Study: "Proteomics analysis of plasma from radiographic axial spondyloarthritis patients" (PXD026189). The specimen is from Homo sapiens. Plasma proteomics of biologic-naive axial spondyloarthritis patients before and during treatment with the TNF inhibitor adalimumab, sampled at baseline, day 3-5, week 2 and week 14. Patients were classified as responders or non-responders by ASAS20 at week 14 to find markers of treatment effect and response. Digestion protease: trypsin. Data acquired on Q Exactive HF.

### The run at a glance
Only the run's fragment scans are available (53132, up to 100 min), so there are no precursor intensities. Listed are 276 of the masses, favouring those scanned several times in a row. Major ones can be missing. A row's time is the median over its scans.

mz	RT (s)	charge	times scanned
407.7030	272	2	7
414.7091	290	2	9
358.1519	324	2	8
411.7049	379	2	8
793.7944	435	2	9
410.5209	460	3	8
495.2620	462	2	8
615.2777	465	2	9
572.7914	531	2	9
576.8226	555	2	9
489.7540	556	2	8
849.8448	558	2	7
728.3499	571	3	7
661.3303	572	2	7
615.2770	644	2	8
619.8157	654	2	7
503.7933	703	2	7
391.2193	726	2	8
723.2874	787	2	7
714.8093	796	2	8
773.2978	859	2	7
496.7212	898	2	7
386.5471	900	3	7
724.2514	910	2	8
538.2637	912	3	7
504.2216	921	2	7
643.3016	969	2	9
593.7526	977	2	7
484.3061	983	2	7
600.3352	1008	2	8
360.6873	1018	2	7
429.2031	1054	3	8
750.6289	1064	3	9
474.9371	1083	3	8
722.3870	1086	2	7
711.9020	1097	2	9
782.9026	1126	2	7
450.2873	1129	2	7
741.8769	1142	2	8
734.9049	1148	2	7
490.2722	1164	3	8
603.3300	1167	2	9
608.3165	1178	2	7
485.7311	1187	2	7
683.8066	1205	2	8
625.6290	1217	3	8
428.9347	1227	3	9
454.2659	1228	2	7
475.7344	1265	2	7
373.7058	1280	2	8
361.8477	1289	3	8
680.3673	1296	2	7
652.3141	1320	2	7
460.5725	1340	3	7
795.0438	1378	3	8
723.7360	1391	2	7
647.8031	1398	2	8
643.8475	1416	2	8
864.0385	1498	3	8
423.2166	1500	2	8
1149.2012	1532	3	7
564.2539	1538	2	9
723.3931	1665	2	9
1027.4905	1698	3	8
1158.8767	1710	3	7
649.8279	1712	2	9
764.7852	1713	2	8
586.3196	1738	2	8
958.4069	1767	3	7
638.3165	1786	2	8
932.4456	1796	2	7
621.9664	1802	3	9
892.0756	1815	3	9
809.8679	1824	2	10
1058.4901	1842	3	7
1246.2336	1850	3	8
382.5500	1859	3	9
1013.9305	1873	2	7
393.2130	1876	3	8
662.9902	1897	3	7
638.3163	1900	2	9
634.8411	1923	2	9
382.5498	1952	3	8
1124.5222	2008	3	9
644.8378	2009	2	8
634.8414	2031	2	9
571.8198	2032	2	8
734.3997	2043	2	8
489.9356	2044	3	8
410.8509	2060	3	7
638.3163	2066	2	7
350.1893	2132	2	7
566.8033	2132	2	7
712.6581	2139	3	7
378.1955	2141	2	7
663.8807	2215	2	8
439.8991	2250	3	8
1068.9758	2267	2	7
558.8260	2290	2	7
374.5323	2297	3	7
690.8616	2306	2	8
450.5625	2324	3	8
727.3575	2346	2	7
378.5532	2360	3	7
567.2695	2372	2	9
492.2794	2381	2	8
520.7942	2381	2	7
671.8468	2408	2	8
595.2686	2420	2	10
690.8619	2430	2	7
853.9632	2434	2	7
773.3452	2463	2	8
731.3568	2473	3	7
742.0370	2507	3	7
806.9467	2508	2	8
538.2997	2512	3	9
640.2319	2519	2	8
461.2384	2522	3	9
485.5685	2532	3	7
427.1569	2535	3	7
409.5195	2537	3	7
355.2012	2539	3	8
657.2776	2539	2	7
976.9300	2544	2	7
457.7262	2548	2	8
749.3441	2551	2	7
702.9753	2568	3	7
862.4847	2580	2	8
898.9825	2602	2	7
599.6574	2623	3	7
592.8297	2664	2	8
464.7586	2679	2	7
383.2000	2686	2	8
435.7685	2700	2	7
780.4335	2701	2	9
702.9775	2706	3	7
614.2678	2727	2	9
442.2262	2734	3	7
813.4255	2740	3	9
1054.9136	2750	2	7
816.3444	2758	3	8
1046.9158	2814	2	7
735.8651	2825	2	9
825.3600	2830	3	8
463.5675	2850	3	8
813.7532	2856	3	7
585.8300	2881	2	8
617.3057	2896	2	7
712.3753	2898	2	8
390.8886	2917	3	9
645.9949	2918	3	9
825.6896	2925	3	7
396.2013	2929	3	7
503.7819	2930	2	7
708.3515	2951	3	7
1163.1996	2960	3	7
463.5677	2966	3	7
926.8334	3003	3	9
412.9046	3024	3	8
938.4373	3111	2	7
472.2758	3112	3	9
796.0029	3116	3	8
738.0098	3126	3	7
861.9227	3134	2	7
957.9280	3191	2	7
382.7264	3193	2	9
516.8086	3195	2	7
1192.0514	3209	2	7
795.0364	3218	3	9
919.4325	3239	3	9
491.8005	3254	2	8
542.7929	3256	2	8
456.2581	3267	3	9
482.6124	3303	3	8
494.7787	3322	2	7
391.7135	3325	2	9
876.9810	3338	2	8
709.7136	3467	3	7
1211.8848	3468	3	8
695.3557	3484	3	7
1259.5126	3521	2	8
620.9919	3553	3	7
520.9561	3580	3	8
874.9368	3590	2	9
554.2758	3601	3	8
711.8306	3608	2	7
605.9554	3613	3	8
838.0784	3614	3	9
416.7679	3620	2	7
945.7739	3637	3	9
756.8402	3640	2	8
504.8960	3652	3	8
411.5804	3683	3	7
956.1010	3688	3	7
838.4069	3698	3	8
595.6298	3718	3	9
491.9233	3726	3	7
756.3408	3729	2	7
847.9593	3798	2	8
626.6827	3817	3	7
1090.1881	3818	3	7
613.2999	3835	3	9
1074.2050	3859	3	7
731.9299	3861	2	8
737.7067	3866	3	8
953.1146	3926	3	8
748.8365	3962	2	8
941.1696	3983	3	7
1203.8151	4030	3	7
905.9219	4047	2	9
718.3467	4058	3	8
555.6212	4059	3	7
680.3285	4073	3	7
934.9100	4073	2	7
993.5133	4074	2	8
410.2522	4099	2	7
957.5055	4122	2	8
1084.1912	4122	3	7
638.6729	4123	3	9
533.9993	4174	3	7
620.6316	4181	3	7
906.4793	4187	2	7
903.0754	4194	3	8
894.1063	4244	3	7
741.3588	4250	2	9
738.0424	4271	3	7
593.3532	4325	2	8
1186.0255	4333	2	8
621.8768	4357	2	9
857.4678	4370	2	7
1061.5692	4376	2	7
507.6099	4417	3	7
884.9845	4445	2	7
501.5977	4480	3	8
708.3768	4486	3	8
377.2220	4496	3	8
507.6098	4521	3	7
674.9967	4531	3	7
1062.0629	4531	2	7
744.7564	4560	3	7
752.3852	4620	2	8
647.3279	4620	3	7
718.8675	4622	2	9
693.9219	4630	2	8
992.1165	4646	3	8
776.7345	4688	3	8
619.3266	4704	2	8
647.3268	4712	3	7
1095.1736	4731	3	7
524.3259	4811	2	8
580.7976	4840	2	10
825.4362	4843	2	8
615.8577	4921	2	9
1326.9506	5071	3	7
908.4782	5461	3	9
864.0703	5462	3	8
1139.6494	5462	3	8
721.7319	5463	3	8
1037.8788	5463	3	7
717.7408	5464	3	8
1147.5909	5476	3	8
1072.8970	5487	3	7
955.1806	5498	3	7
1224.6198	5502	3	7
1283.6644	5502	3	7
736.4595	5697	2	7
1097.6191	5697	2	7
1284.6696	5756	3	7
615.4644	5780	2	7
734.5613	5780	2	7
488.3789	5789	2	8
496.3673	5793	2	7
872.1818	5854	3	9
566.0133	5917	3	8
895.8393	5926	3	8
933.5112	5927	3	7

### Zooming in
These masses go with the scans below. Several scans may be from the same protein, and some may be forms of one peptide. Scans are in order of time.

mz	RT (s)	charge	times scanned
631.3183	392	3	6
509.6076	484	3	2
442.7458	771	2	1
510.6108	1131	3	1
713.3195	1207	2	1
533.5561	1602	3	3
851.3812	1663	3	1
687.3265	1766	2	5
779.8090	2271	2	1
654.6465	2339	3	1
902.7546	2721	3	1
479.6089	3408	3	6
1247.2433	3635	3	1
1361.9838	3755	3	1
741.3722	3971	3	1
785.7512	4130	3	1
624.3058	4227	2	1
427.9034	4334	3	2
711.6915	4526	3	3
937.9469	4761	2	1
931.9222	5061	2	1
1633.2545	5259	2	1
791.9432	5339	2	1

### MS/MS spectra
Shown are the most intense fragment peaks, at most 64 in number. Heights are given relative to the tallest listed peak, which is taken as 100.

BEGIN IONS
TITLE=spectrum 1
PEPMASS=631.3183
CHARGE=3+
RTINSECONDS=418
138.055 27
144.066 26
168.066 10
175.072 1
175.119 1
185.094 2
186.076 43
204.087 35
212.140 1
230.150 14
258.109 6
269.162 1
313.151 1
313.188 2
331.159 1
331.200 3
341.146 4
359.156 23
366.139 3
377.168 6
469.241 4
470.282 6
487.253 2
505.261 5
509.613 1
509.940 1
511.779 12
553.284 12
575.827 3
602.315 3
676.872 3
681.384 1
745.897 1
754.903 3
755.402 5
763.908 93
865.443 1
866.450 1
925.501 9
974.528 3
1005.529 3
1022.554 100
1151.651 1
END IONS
Top candidate: SSTTKPPFKPHGSR and O-linked sugar of composition HexNAc1Hex1 (+365.132 Da), position not fixed by the fragments 0.90
From: Histidine-rich glycoprotein (HRG, P04196)
Interpreted peaks: y1 (175.119); y5 (553.284); y6 (681.384); y8 (925.501); y9 (1022.554); y9^2+ (511.779); y10^2+ (575.827); y12^2+ (676.872); b2 (175.072); b4 (377.168); b5 (505.261); b6 (602.315); b9 (974.528); y9-17 (1005.529); b3-18 (258.109); b4-18 (359.156); b5-18 (487.253); ox HexNAc fragment (138.055); ox HexNAc fragment (144.066); ox HexNAc-2H2O (168.066); ox HexNAc-H2O (186.076); ox HexNAc (204.087); ox HexHexNAc (366.139); Y0^3+ (509.613); Y0^2+ (763.908); Y1^2+ (865.443); internal-TK-18 (212.140); internal-TK (230.150); internal-TTK-18 (313.188); internal-TTK (331.200)

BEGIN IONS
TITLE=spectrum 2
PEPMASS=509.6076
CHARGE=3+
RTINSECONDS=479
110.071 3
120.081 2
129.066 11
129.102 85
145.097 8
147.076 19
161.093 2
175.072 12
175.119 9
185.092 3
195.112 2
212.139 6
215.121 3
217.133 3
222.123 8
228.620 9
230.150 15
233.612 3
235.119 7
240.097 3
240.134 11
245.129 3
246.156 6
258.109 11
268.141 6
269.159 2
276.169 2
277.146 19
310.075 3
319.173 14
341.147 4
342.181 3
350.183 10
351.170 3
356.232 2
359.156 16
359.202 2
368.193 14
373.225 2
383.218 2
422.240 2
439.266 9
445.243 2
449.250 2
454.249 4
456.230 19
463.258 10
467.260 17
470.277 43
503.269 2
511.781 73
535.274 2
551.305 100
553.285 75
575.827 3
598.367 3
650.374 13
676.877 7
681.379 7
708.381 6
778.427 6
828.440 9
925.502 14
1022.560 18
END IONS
Top candidate: SSTTKPPFKPHGSR 0.99
From: Histidine-rich glycoprotein (HRG, P04196)
Interpreted peaks: y1 (175.119); y3 (319.173); y4 (456.230); y4^2+ (228.620); y5 (553.285); y5^2+ (277.146); y6 (681.379); y7 (828.440); y8 (925.502); y8^2+ (463.258); y9 (1022.560); y9^2+ (511.781); y10^2+ (575.827); y12^2+ (676.877); b2 (175.072); y5-18 (535.274); y5-18^2+ (268.141); y8-18^2+ (454.249); y9-17^2+ (503.269); b3-18 (258.109); b4-18 (359.156); a2 (147.076); internal-PP (195.112); internal-TK-18 (212.139); internal-PF-28 (217.133); internal-TK (230.150); internal-PH (235.119); internal-PF (245.129); internal-FK (276.169); internal-PPF (342.181); internal-PFK (373.225); internal-KPPF (470.277); Imm-H (110.071); Imm-F (120.081)

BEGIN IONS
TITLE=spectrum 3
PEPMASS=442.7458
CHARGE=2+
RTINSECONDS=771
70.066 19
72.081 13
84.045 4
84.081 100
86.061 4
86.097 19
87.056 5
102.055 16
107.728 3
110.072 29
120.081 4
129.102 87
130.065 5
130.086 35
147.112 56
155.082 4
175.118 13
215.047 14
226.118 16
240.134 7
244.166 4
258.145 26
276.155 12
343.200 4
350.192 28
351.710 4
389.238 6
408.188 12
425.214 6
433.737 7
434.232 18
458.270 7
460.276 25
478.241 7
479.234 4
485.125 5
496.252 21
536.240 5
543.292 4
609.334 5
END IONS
Top candidate: Q[Ammonia-loss]ANKALEK 0.45; alternatively QAN[Ammonia-loss]KALEK 0.25; alternatively anything else 0.30
Same sequence; the site is what is uncertain.
From: Histidine-rich glycoprotein (HRG, P04196), if the peptide is right
Interpreted peaks (top candidate): y1 (147.112); y2 (276.155); y3 (389.238); y4 (460.276); y6^2+ (351.710); b4 (425.214); b5 (496.252); b6 (609.334); y1-18 (129.102); y1-17 (130.086); y2-18 (258.145); y6-17^2+ (343.200); b4-17 (408.188); b5-18 (478.241); a1 (84.045); a2 (155.082); p-18^2+ (433.737); p-17^2+ (434.232); Imm-K-17 (84.081); Imm-L/I (86.097); Imm-N (87.056); Imm-E (102.055)

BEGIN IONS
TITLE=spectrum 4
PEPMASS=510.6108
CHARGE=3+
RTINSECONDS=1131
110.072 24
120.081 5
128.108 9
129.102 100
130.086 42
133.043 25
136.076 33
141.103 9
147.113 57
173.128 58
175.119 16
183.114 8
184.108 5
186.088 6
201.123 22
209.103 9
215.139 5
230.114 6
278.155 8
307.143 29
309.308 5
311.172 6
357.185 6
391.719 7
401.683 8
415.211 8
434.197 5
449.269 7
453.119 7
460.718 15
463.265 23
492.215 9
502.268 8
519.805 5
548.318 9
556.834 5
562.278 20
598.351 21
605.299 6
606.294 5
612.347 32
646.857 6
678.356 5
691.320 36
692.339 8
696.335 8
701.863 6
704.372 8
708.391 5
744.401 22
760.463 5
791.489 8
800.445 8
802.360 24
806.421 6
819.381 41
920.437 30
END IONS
Top candidate: SRRPSEIVIGQC[Carbamidomethyl]K 0.99
From: Histidine-rich glycoprotein (HRG, P04196)
Interpreted peaks: y1 (147.113); y2 (307.143); y4 (492.215); y5 (605.299); y6 (704.372); b6^2+ (357.185); b8^2+ (463.265); b9^2+ (519.805); b10^2+ (548.318); b11^2+ (612.347); y1-18 (129.102); y1-17 (130.086); y7-17 (800.445); b6-17 (696.335); Imm-C(cam) (133.043)

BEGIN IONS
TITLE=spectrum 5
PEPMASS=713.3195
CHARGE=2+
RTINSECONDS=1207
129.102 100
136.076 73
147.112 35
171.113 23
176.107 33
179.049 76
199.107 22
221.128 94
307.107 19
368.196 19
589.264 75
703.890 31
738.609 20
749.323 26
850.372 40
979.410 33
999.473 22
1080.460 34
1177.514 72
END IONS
Top candidate: FTPTETNKAEQC[Carbamidomethyl] 0.99
From: Complement component C9 (C9, P02748)
Interpreted peaks: y1 (179.049); y2 (307.107); y6 (749.323); y7 (850.372); y8 (979.410); y9 (1080.460); y10 (1177.514); y10^2+ (589.264); a2 (221.128); internal-TP-28 (171.113); internal-TP (199.107)

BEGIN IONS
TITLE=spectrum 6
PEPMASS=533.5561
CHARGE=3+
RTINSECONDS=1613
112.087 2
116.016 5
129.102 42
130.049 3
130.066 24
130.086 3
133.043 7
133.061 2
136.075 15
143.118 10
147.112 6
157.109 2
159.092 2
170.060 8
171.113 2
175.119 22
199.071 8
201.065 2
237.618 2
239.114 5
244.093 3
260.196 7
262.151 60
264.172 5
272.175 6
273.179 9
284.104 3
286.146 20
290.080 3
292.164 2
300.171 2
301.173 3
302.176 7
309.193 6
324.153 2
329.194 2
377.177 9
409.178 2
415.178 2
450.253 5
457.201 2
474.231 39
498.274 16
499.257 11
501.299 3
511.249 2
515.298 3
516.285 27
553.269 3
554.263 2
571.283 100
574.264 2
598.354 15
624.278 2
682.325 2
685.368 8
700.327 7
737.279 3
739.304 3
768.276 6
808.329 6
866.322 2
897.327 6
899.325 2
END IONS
Top candidate: KYW[Dioxidation]NDC[Carbamidomethyl]EPPDSR 0.85; alternatively anything else 0.15
From: Histidine-rich glycoprotein (HRG, P04196)
Interpreted peaks: y1 (175.119); y2 (262.151); y3 (377.177); y4 (474.231); y4^2+ (237.618); y5 (571.283); y5^2+ (286.146); y6 (700.327); b2 (292.164); b4 (624.278); b5 (739.304); y1-18 (157.109); y4-17 (457.201); y5-18 (553.269); a2 (264.172); internal-C[Carbamidomethyl]E (290.080); internal-EPP (324.153); Imm-R-17 (112.087); Imm-C(cam) (133.043); Imm-Y (136.075); Imm-W (159.092)

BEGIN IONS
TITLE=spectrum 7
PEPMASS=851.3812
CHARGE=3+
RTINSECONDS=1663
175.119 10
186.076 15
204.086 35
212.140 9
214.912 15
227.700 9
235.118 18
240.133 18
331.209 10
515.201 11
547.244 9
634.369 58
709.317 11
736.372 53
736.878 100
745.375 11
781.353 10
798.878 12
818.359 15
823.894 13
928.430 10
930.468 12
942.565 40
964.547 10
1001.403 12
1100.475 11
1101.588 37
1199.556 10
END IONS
Top candidate: no confident match

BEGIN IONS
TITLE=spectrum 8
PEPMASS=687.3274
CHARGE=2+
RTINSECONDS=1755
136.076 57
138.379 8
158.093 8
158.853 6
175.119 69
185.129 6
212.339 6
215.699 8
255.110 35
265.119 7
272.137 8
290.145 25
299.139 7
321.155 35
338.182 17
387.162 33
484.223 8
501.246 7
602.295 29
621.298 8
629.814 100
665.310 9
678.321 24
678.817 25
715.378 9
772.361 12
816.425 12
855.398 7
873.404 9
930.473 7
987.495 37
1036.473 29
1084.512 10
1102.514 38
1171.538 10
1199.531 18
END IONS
Top candidate: DRDGNTLTYYR 0.99
From: Complement component C9 (C9, P02748)
Interpreted peaks: y1 (175.119); y2 (338.182); y3 (501.246); y4 (602.295); y5 (715.378); y6 (816.425); y7 (930.473); y8 (987.495); y9 (1102.514); y10^2+ (629.814); b2 (272.137); b3 (387.162); b7 (772.361); b8 (873.404); b9 (1036.473); b10 (1199.531); y1-17 (158.093); y2-17 (321.155); y3-17 (484.223); y9-18 (1084.512); y10-17^2+ (621.298); b2-17 (255.110); b8-18 (855.398); a10 (1171.538); p-18^2+ (678.321); p-17^2+ (678.817); internal-TY (265.119); Imm-Y (136.076)

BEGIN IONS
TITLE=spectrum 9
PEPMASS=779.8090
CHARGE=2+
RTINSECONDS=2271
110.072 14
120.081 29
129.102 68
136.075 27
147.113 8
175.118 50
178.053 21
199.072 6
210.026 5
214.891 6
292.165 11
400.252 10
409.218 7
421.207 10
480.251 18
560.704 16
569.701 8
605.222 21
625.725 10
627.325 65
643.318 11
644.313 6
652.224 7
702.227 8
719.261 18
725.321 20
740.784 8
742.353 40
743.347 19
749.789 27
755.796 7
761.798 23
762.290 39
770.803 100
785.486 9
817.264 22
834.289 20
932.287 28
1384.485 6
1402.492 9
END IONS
Top candidate: YKEENDDFASFR, carrying a calcium ion in place of two protons (+37.947 Da) at an undetermined site 0.80; alternatively KYEENDDFASFR with a calcium ion in place of two protons (+37.947 Da); the site is not settled 0.10
Two adjacent residues could be the other way round.
From: Histidine-rich glycoprotein (HRG, P04196), if the peptide is right
Interpreted peaks (top candidate): y1 (175.118); y3 (409.218); y4 (480.251); y5 (627.325); y6 (742.353); y9^2+ (569.701); b2 (292.165); b3 (421.207); b5 (702.227); b6 (817.264); b7 (932.287); b11 (1384.485); y6-17 (725.321); y9-18^2+ (560.704); y10-17^2+ (625.725); p-18^2+ (770.803); Imm-F (120.081); Imm-Y (136.075)

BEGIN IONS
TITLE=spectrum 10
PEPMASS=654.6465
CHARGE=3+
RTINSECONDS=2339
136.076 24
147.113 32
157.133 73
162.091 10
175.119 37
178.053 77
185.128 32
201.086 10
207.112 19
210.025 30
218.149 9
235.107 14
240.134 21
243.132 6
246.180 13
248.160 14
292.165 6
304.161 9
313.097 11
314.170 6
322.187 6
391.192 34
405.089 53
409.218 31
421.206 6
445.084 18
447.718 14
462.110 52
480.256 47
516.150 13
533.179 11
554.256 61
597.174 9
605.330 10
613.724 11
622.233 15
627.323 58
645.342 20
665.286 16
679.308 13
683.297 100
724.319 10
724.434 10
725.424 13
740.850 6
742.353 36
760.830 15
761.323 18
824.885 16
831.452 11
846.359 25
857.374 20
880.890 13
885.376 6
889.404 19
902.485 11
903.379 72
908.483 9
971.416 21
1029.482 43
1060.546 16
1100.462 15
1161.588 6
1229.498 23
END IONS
Top candidate: ALEKYKEENDDFASFR 0.99
From: Histidine-rich glycoprotein (HRG, P04196)
Interpreted peaks: y1 (175.119); y2 (322.187); y3 (409.218); y4 (480.256); y5 (627.323); y6 (742.353); y7 (857.374); y8 (971.416); y9 (1100.462); y10 (1229.498); y11^2+ (679.308); y12^2+ (760.830); y13^2+ (824.885); y14^2+ (889.404); b2 (185.128); b3 (314.170); b5 (605.330); y14-17^2+ (880.890); a2 (157.133); internal-EKY (421.206); Imm-Y (136.076)

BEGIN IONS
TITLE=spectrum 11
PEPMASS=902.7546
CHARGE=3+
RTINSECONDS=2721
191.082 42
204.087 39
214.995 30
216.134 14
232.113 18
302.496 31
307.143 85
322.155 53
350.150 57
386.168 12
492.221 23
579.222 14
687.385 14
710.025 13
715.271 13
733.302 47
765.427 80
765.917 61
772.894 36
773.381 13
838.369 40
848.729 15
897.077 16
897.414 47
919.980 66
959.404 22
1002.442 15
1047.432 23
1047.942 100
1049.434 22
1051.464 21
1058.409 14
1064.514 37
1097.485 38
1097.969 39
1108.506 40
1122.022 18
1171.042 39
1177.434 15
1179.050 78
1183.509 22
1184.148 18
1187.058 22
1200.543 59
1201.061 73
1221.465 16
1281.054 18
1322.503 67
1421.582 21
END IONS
Relative to scan 4, this peptide measures about 1176.43 Da heavier. Shared peaks include that scan's y2 and y4. Moved by the same mass, divided by the ion's charge: scan 4's b8^2+ to 1051.464 (b17^2+ here), b11^2+ to 1200.543 (b20^2+ here).
Top candidate: YWNDC[Carbamidomethyl]EPPDSRRPSEIVIGQC[Carbamidomethyl]K 0.90
From: Histidine-rich glycoprotein (HRG, P04196)
Interpreted peaks: y2 (307.143); y4 (492.221); y13^2+ (765.427); y16^2+ (919.980); y18^2+ (1064.514); y19^2+ (1122.022); y20^2+ (1179.050); b2 (350.150); b4 (579.222); b9 (1177.434); b17^2+ (1051.464); b20^2+ (1200.543); a2 (322.155); p-17^3+ (897.077); p-17^3+ isotope (897.414)

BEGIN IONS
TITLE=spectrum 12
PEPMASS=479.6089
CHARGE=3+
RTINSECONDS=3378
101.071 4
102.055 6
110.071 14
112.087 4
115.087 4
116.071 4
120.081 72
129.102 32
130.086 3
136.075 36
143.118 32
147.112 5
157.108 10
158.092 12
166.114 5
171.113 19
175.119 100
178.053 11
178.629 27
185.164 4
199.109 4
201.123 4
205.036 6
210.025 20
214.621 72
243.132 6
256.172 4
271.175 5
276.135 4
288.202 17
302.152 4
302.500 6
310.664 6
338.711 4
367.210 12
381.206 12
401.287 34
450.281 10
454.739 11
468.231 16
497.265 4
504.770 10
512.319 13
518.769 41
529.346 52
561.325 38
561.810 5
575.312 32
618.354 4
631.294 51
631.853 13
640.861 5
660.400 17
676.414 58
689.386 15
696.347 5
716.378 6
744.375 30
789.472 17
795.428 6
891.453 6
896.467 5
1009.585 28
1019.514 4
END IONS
Top candidate: RRDGYLFQLLR 0.99
From: Histidine-rich glycoprotein (HRG, P04196)
Interpreted peaks: y1 (175.119); y2 (288.202); y3 (401.287); y4 (529.346); y5 (676.414); y5^2+ (338.711); y8 (1009.585); y10^2+ (640.861); b2^2+ (157.108); b3^2+ (214.621); b4^2+ (243.132); b6^2+ (381.206); b7^2+ (454.739); b8^2+ (518.769); b9^2+ (575.312); b10^2+ (631.853); y1-17 (158.092); y2-17 (271.175); y4-17 (512.319); b4-17 (468.231); b5-17 (631.294); b6-17 (744.375); b7-17 (891.453); b8-17 (1019.514); internal-FQ (276.135); Imm-Q (101.071); Imm-R-17 (112.087); Imm-F (120.081); Imm-Y (136.075)

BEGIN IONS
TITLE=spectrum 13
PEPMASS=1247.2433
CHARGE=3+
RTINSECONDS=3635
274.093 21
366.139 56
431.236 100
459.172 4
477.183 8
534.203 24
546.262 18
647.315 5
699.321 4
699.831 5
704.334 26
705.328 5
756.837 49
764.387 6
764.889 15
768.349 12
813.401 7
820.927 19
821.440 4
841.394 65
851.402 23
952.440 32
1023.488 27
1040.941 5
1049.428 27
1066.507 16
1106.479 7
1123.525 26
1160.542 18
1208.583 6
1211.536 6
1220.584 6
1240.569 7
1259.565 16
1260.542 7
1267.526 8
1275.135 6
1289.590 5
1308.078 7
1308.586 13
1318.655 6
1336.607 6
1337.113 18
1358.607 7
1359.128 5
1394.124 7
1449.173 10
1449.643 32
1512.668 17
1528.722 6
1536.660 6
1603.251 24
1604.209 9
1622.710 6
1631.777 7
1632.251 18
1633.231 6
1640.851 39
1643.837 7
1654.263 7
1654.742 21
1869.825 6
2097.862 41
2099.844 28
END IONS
Top candidate: DHSHGPPLPQGPPPLLPMSC[Carbamidomethyl]SSC[Carbamidomethyl]QHATFGTN[Deamidated]GAQR via the M+2 peak 0.90
From: Histidine-rich glycoprotein (HRG, P04196)
Interpreted peaks: y4 (431.236); y5 (546.262); y6 (647.315); y7 (704.334); y8 (851.402); y9 (952.440); y10 (1023.488); y11 (1160.542); y14^2+ (768.349); y15 (1622.710); y19 (2097.862); y19^2+ (1049.428); y23^2+ (1259.565); y24^2+ (1308.078); y25^2+ (1336.607); y27^2+ (1449.173); b4 (477.183); b5 (534.203); b8 (841.394); b10 (1066.507); b11 (1123.525); b12 (1220.584); b15^2+ (764.387); b16 (1640.851); b16^2+ (820.927); b24^2+ (1289.590); b31^2+ (1654.263); b4-18 (459.172); a8 (813.401); p-18^3+ (1240.569); b15^2+ isotope (764.889); y24^2+ isotope (1308.586); y25^2+ isotope (1337.113)

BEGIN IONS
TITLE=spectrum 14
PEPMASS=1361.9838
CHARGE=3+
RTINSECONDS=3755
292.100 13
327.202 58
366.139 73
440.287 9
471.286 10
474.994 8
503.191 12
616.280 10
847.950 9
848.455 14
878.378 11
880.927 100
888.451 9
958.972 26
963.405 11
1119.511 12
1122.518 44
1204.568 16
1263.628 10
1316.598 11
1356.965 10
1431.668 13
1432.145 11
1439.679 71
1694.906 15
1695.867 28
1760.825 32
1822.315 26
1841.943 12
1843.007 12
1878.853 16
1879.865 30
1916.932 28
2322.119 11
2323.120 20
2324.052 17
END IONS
Top candidate: NLVINC[Carbamidomethyl]EVFDPQEHENIN[Deamidated]GVPPHLGHPFHWGGHER via the M+1 peak 0.40; alternatively NLVINC[Carbamidomethyl]EVFDPQEHENINGVPPHLGHPFHWGGHER via the M+2 peak 0.15; alternatively NLVIN[Deamidated]C[Carbamidomethyl]EVFDPQEHENINGVPPHLGHPFHWGGHER via the M+1 peak 0.05; alternatively anything else 0.40
The extra dalton could be deamidation or an isotope peak.
From: Histidine-rich glycoprotein (HRG, P04196), if the peptide is right
Interpreted peaks (top candidate): y9 (1122.518); y11 (1316.598); y15^2+ (880.927); y17 (1916.932); y17^2+ (958.972); y31^2+ (1822.315); y32^2+ (1878.853); b3 (327.202); b4 (440.287); b10 (1204.568); y25-17^2+ (1431.668); internal-NC[Carbamidomethyl]EV (503.191)

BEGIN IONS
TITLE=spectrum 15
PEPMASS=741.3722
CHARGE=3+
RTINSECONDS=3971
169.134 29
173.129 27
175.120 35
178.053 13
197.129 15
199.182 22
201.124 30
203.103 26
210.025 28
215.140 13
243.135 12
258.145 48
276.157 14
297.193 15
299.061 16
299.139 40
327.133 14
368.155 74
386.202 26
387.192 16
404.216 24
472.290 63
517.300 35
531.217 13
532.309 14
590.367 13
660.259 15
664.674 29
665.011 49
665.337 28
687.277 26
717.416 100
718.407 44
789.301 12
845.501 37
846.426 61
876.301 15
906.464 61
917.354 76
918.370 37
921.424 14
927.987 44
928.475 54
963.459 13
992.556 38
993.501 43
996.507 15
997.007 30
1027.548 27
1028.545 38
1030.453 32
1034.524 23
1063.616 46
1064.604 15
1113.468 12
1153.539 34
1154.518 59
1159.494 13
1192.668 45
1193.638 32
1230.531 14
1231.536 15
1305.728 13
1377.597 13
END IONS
Top candidate: TEHYEEQIEAFKSIIQEK 0.99
From: Complement component C9 (C9, P02748)
Interpreted peaks: y2 (276.157); y3 (404.216); y4 (517.300); y6 (717.416); y7 (845.501); y9 (1063.616); y9^2+ (532.309); y10 (1192.668); y11 (1305.728); y15^2+ (927.987); y16^2+ (996.507); y16^3+ (664.674); b3 (368.155); b4 (531.217); b5 (660.259); b6 (789.301); b7 (917.354); b8 (1030.453); b9 (1159.494); b10 (1230.531); b11 (1377.597); y2-18 (258.145); y3-18 (386.202); y3-17 (387.192); a2 (203.103); y16^3+ isotope (665.011); y16^2+ isotope (997.007); b10 isotope (1231.536)

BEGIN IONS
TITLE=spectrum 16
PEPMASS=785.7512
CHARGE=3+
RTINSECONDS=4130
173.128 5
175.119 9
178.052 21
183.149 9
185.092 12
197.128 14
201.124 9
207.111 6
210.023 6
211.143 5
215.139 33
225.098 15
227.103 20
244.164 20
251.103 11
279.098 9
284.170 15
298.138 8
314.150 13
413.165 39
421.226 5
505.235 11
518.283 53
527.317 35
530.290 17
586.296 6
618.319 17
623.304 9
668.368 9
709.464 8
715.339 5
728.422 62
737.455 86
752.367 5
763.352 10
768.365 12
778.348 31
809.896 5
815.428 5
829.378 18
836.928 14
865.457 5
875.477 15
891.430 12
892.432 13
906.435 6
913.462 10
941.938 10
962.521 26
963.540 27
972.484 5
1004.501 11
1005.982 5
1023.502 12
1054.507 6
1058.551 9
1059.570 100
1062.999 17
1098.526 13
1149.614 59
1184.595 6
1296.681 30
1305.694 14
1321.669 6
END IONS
Top candidate: KGEVLPLPEAN[Deamidated]FPSFPLPHHK 0.99
From: Histidine-rich glycoprotein (HRG, P04196)
Interpreted peaks: y2 (284.170); y3 (421.226); y4 (518.283); y6 (728.422); y7 (875.477); y8 (962.521); y9 (1059.570); y9^2+ (530.290); y11 (1321.669); y14^2+ (809.896); b5 (527.317); b7 (737.455); b9 (963.540); b11 (1149.614); b12 (1296.681); y13-18^2+ (752.367); b3-17 (298.138); a7 (709.464); internal-LP-28 (183.149); internal-PS (185.092); internal-LP (211.143); internal-PE (227.103); internal-PEAN[Deamidated] (413.165); internal-PLPEAN[Deamidated] (623.304)

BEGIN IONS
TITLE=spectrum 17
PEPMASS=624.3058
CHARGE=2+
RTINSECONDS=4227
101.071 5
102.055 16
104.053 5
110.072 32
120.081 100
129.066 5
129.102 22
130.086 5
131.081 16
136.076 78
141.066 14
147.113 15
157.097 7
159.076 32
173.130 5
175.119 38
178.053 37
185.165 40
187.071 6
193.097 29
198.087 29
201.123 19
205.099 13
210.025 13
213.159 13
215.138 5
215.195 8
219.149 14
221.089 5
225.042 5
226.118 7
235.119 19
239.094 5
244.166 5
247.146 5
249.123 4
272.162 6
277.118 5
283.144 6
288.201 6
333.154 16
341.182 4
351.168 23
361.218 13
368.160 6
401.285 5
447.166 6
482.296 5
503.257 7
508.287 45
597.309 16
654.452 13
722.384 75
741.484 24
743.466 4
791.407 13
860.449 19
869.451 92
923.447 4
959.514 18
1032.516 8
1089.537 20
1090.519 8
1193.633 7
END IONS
Top candidate: GTGYFVDFSVR 0.99
From: Histidine-rich glycoprotein (HRG, P04196)
Interpreted peaks: y1 (175.119); y3 (361.218); y4 (508.287); y6 (722.384); y7 (869.451); y8 (1032.516); y9 (1089.537); b2 (159.076); b2-18 (141.066); b3-18 (198.087); a2 (131.081); internal-FV-28 (219.149); internal-FV (247.146); internal-GYF (368.160); Imm-F (120.081); Imm-Y (136.076)

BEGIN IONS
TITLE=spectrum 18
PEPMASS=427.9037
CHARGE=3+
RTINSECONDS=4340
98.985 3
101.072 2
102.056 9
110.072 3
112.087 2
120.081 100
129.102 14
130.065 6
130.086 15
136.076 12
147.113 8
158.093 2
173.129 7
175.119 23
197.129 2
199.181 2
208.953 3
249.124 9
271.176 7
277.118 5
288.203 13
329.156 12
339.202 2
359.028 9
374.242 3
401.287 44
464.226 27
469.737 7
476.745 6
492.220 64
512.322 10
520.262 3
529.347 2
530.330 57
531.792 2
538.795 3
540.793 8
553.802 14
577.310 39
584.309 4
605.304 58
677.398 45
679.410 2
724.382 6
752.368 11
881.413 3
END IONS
Relative to scan 12, the neutral mass is about 155.12 Da lighter. Recurring here: that scan's y1, y2 and y3.
Top candidate: RDGYLFQ[Deamidated]LLR 0.99
From: Histidine-rich glycoprotein (HRG, P04196)
Interpreted peaks: y1 (175.119); y2 (288.203); y3 (401.287); y4 (530.330); y5 (677.398); y5^2+ (339.202); b3 (329.156); b4 (492.220); b5 (605.304); b6 (752.368); b7 (881.413); y1-17 (158.093); y2-17 (271.176); y4-18 (512.322); a4 (464.226); a5 (577.310); a6 (724.382); internal-FQ[Deamidated]-28 (249.124); internal-FQ[Deamidated] (277.118); Imm-R-17 (112.087); Imm-F (120.081); Imm-Y (136.076)

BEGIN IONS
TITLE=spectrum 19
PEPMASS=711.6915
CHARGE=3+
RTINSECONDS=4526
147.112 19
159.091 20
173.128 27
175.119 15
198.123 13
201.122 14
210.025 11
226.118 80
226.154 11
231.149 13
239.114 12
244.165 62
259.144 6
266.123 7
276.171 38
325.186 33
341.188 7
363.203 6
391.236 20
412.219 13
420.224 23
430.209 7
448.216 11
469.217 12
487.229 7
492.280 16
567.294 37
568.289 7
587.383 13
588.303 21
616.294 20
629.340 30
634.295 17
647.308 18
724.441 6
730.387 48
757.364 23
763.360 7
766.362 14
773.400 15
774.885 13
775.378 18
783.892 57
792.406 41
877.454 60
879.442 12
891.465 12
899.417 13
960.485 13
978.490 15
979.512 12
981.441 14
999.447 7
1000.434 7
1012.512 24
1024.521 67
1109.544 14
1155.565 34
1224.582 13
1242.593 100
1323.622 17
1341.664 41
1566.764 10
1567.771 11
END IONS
Top candidate: FKSGFPQVSMFFTHTFPK 0.99
From: Histidine-rich glycoprotein (HRG, P04196)
Interpreted peaks: y1 (147.112); y2 (244.165); y3 (391.236); y4 (492.280); y5 (629.340); y6 (730.387); y7 (877.454); y8 (1024.521); y9 (1155.565); y10 (1242.593); y11 (1341.664); y13 (1566.764); y13^2+ (783.892); b2 (276.171); b3 (363.203); b4 (420.224); b5 (567.294); b7 (792.406); b8 (891.465); b10 (1109.544); y2-18 (226.154); y10-18 (1224.582); y13-18^2+ (774.885); b2-17 (259.144); b7-17 (775.378); b9-18 (960.485); internal-PQ-28 (198.123); internal-PQ (226.118); internal-TH (239.114); internal-PQV (325.186); internal-PQVS (412.219); internal-GFPQ (430.209); internal-FTHT (487.229); y13 isotope (1567.771)

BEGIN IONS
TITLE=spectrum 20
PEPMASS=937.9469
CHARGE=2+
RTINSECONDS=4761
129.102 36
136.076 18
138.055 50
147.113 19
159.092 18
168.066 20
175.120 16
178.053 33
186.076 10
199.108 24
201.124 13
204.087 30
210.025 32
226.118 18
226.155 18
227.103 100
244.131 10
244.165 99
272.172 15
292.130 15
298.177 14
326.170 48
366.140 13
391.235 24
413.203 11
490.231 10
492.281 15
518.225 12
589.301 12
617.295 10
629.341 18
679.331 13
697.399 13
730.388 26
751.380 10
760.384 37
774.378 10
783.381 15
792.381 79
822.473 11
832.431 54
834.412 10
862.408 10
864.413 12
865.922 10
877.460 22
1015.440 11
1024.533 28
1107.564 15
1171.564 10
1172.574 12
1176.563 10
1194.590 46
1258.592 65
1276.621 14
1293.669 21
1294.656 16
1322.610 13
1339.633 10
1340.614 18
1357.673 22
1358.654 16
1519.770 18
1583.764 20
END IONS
Against scan 19, the neutral mass is about 258.17 Da lighter. The peaks in common include that scan's y1, y2, y3, y4, y5, y6, y7 and y8.
Top candidate: SGFPQ[Deamidated]VSM[Oxidation]FFTHTFPK 0.98
From: Histidine-rich glycoprotein (HRG, P04196)
Interpreted peaks: y1 (147.113); y2 (244.165); y3 (391.235); y4 (492.281); y5 (629.341); y6 (730.388); y7 (877.460); y8 (1024.533); y9 (1171.564); y10 (1258.592); y11 (1357.673); y11^2+ (679.331); y13 (1583.764); y13^2+ (792.381); y14^2+ (865.922); b3 (292.130); b5 (518.225); b6 (617.295); y1-18 (129.102); y2-18 (226.155); y9-64 (1107.564); y10-64 (1194.590); y11-64 (1293.669); y11-18 (1339.633); y13-64 (1519.770); y13-64^2+ (760.384); y13-18^2+ (783.381); a5 (490.231); a6 (589.301); internal-PQ[Deamidated]V (326.170); internal-PQ[Deamidated]VS (413.203); y9 isotope (1172.574)

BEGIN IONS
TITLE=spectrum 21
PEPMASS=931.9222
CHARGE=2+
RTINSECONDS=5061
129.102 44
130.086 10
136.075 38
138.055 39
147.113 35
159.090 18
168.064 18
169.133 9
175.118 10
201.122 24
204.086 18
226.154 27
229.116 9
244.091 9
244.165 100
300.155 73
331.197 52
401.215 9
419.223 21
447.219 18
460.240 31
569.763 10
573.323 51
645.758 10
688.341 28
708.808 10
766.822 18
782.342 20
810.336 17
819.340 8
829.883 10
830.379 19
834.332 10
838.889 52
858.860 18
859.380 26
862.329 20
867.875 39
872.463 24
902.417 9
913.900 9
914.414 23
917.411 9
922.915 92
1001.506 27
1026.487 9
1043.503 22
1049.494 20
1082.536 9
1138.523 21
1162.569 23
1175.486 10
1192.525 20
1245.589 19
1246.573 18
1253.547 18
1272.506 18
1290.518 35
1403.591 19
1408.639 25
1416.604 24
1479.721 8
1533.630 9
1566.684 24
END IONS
Top candidate: unassigned

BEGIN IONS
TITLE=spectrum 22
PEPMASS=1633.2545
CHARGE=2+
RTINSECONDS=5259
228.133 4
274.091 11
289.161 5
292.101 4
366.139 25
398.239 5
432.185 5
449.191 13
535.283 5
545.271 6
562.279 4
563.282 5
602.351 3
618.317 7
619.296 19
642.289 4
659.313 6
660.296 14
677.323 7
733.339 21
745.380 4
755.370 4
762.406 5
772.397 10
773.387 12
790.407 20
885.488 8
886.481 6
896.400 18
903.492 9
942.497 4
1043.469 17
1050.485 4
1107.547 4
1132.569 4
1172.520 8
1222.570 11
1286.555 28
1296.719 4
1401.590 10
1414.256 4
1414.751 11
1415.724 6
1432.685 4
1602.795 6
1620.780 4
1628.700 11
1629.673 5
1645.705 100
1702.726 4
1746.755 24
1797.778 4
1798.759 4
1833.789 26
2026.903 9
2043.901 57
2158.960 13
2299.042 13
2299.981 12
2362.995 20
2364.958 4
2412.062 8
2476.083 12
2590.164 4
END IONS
Top candidate: TAGYGINILGM[Oxidation]DPLSTPFDNEFYNGLC[Carbamidomethyl]NR 0.99
From: Complement component C9 (C9, P02748)
Interpreted peaks: y2 (289.161); y3 (449.191); y4 (562.279); y5 (619.296); y6 (733.339); y7 (896.400); y8 (1043.469); y9 (1172.520); y10 (1286.555); y11 (1401.590); y13 (1645.705); y14 (1746.755); y15 (1833.789); y17 (2043.901); y18 (2158.960); y20 (2362.995); y21 (2476.083); b6 (563.282); b7 (677.323); b8 (790.407); b9 (903.492); b11 (1107.547); b12 (1222.570); b16 (1620.780); y17-17 (2026.903); b5-18 (432.185); b6-18 (545.271); b7-18 (659.313); b7-17 (660.296); b8-18 (772.397); b8-17 (773.387); b9-18 (885.488); b10-18 (942.497); b16-18 (1602.795); a6 (535.283); internal-IN (228.133); internal-GINI (398.239)

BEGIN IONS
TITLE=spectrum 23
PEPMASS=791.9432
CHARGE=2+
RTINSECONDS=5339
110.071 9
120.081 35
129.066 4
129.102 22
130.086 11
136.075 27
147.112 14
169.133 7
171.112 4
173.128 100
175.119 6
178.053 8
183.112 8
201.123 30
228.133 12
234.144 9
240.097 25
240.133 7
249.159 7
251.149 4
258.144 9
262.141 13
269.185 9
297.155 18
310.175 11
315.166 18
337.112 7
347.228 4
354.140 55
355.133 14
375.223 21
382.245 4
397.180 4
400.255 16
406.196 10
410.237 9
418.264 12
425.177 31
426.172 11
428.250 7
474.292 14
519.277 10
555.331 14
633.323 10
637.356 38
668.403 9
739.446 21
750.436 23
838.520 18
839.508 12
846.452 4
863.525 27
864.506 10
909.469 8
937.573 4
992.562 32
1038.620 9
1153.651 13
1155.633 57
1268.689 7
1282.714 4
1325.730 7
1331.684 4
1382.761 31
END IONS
Top candidate: SLGGLYELIYVLDK 0.99
From: Complement component C9 (C9, P02748)
Interpreted peaks: y1 (147.112); y2 (262.141); y3 (375.223); y4 (474.292); y5 (637.356); y6 (750.436); y7 (863.525); y8 (992.562); y9 (1155.633); y11 (1325.730); y12 (1382.761); b2 (201.123); b3 (258.144); b4 (315.166); b5 (428.250); y1-18 (129.102); y1-17 (130.086); b2-18 (183.112); b3-18 (240.133); b4-18 (297.155); b5-18 (410.237); a2 (173.128); a5 (400.255); internal-LG (171.112); internal-LGG (228.133); internal-LYE (406.196); internal-LYEL (519.277); Imm-Y (136.075)

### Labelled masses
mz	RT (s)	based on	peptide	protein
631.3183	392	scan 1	SSTTKPPFKPHGSR, carrying O-linked sugar of composition HexNAc1Hex1 (+365.132 Da) at an undetermined site	HRG
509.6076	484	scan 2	SSTTKPPFKPHGSR	HRG
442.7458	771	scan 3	Q[Ammonia-loss]ANKALEK (only a guess)	HRG, if the peptide is right
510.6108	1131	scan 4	SRRPSEIVIGQC[Carbamidomethyl]K	HRG
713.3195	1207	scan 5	FTPTETNKAEQC[Carbamidomethyl]	C9
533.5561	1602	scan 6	KYW[Dioxidation]NDC[Carbamidomethyl]EPPDSR	HRG
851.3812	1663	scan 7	no label	-
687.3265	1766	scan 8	DRDGNTLTYYR	C9
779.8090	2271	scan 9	YKEENDDFASFR plus a calcium ion in place of two protons (+37.947 Da), site not determined (uncertain)	HRG, if the peptide is right
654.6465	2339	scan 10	ALEKYKEENDDFASFR	HRG
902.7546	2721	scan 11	YWNDC[Carbamidomethyl]EPPDSRRPSEIVIGQC[Carbamidomethyl]K	HRG
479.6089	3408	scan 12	RRDGYLFQLLR	HRG
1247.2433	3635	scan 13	DHSHGPPLPQGPPPLLPMSC[Carbamidomethyl]SSC[Carbamidomethyl]QHATFGTN[Deamidated]GAQR via the M+2 peak	HRG
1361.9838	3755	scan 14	NLVINC[Carbamidomethyl]EVFDPQEHENIN[Deamidated]GVPPHLGHPFHWGGHER via the M+1 peak (only a guess)	HRG, if the peptide is right
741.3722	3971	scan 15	TEHYEEQIEAFKSIIQEK	C9
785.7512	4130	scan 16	KGEVLPLPEAN[Deamidated]FPSFPLPHHK	HRG
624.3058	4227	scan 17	GTGYFVDFSVR	HRG
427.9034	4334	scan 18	RDGYLFQ[Deamidated]LLR	HRG
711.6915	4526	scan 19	FKSGFPQVSMFFTHTFPK	HRG
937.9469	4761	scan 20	SGFPQ[Deamidated]VSM[Oxidation]FFTHTFPK	HRG
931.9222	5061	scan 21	no label	-
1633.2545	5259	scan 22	TAGYGINILGM[Oxidation]DPLSTPFDNEFYNGLC[Carbamidomethyl]NR	C9
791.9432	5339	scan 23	SLGGLYELIYVLDK	C9

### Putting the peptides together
- Scans 1, 2, 4, 6, 10, 11, 12, 13, 16, 17, 18, 19 and 20: 12 peptides of Histidine-rich glycoprotein (HRG, P04196). These scans cover residues 42-52, 84-106, 161-176, 191-201, 271-284, 305-339, 466-486 and 508-525 of its 525 residues. Scans 3, 9 and 14 may belong here too.
- Scans 5, 8, 15, 22 and 23: 5 peptides of Complement component C9 (C9, P02748). These scans cover residues 155-194, 214-231, 243-254 and 351-364 of its 559 residues.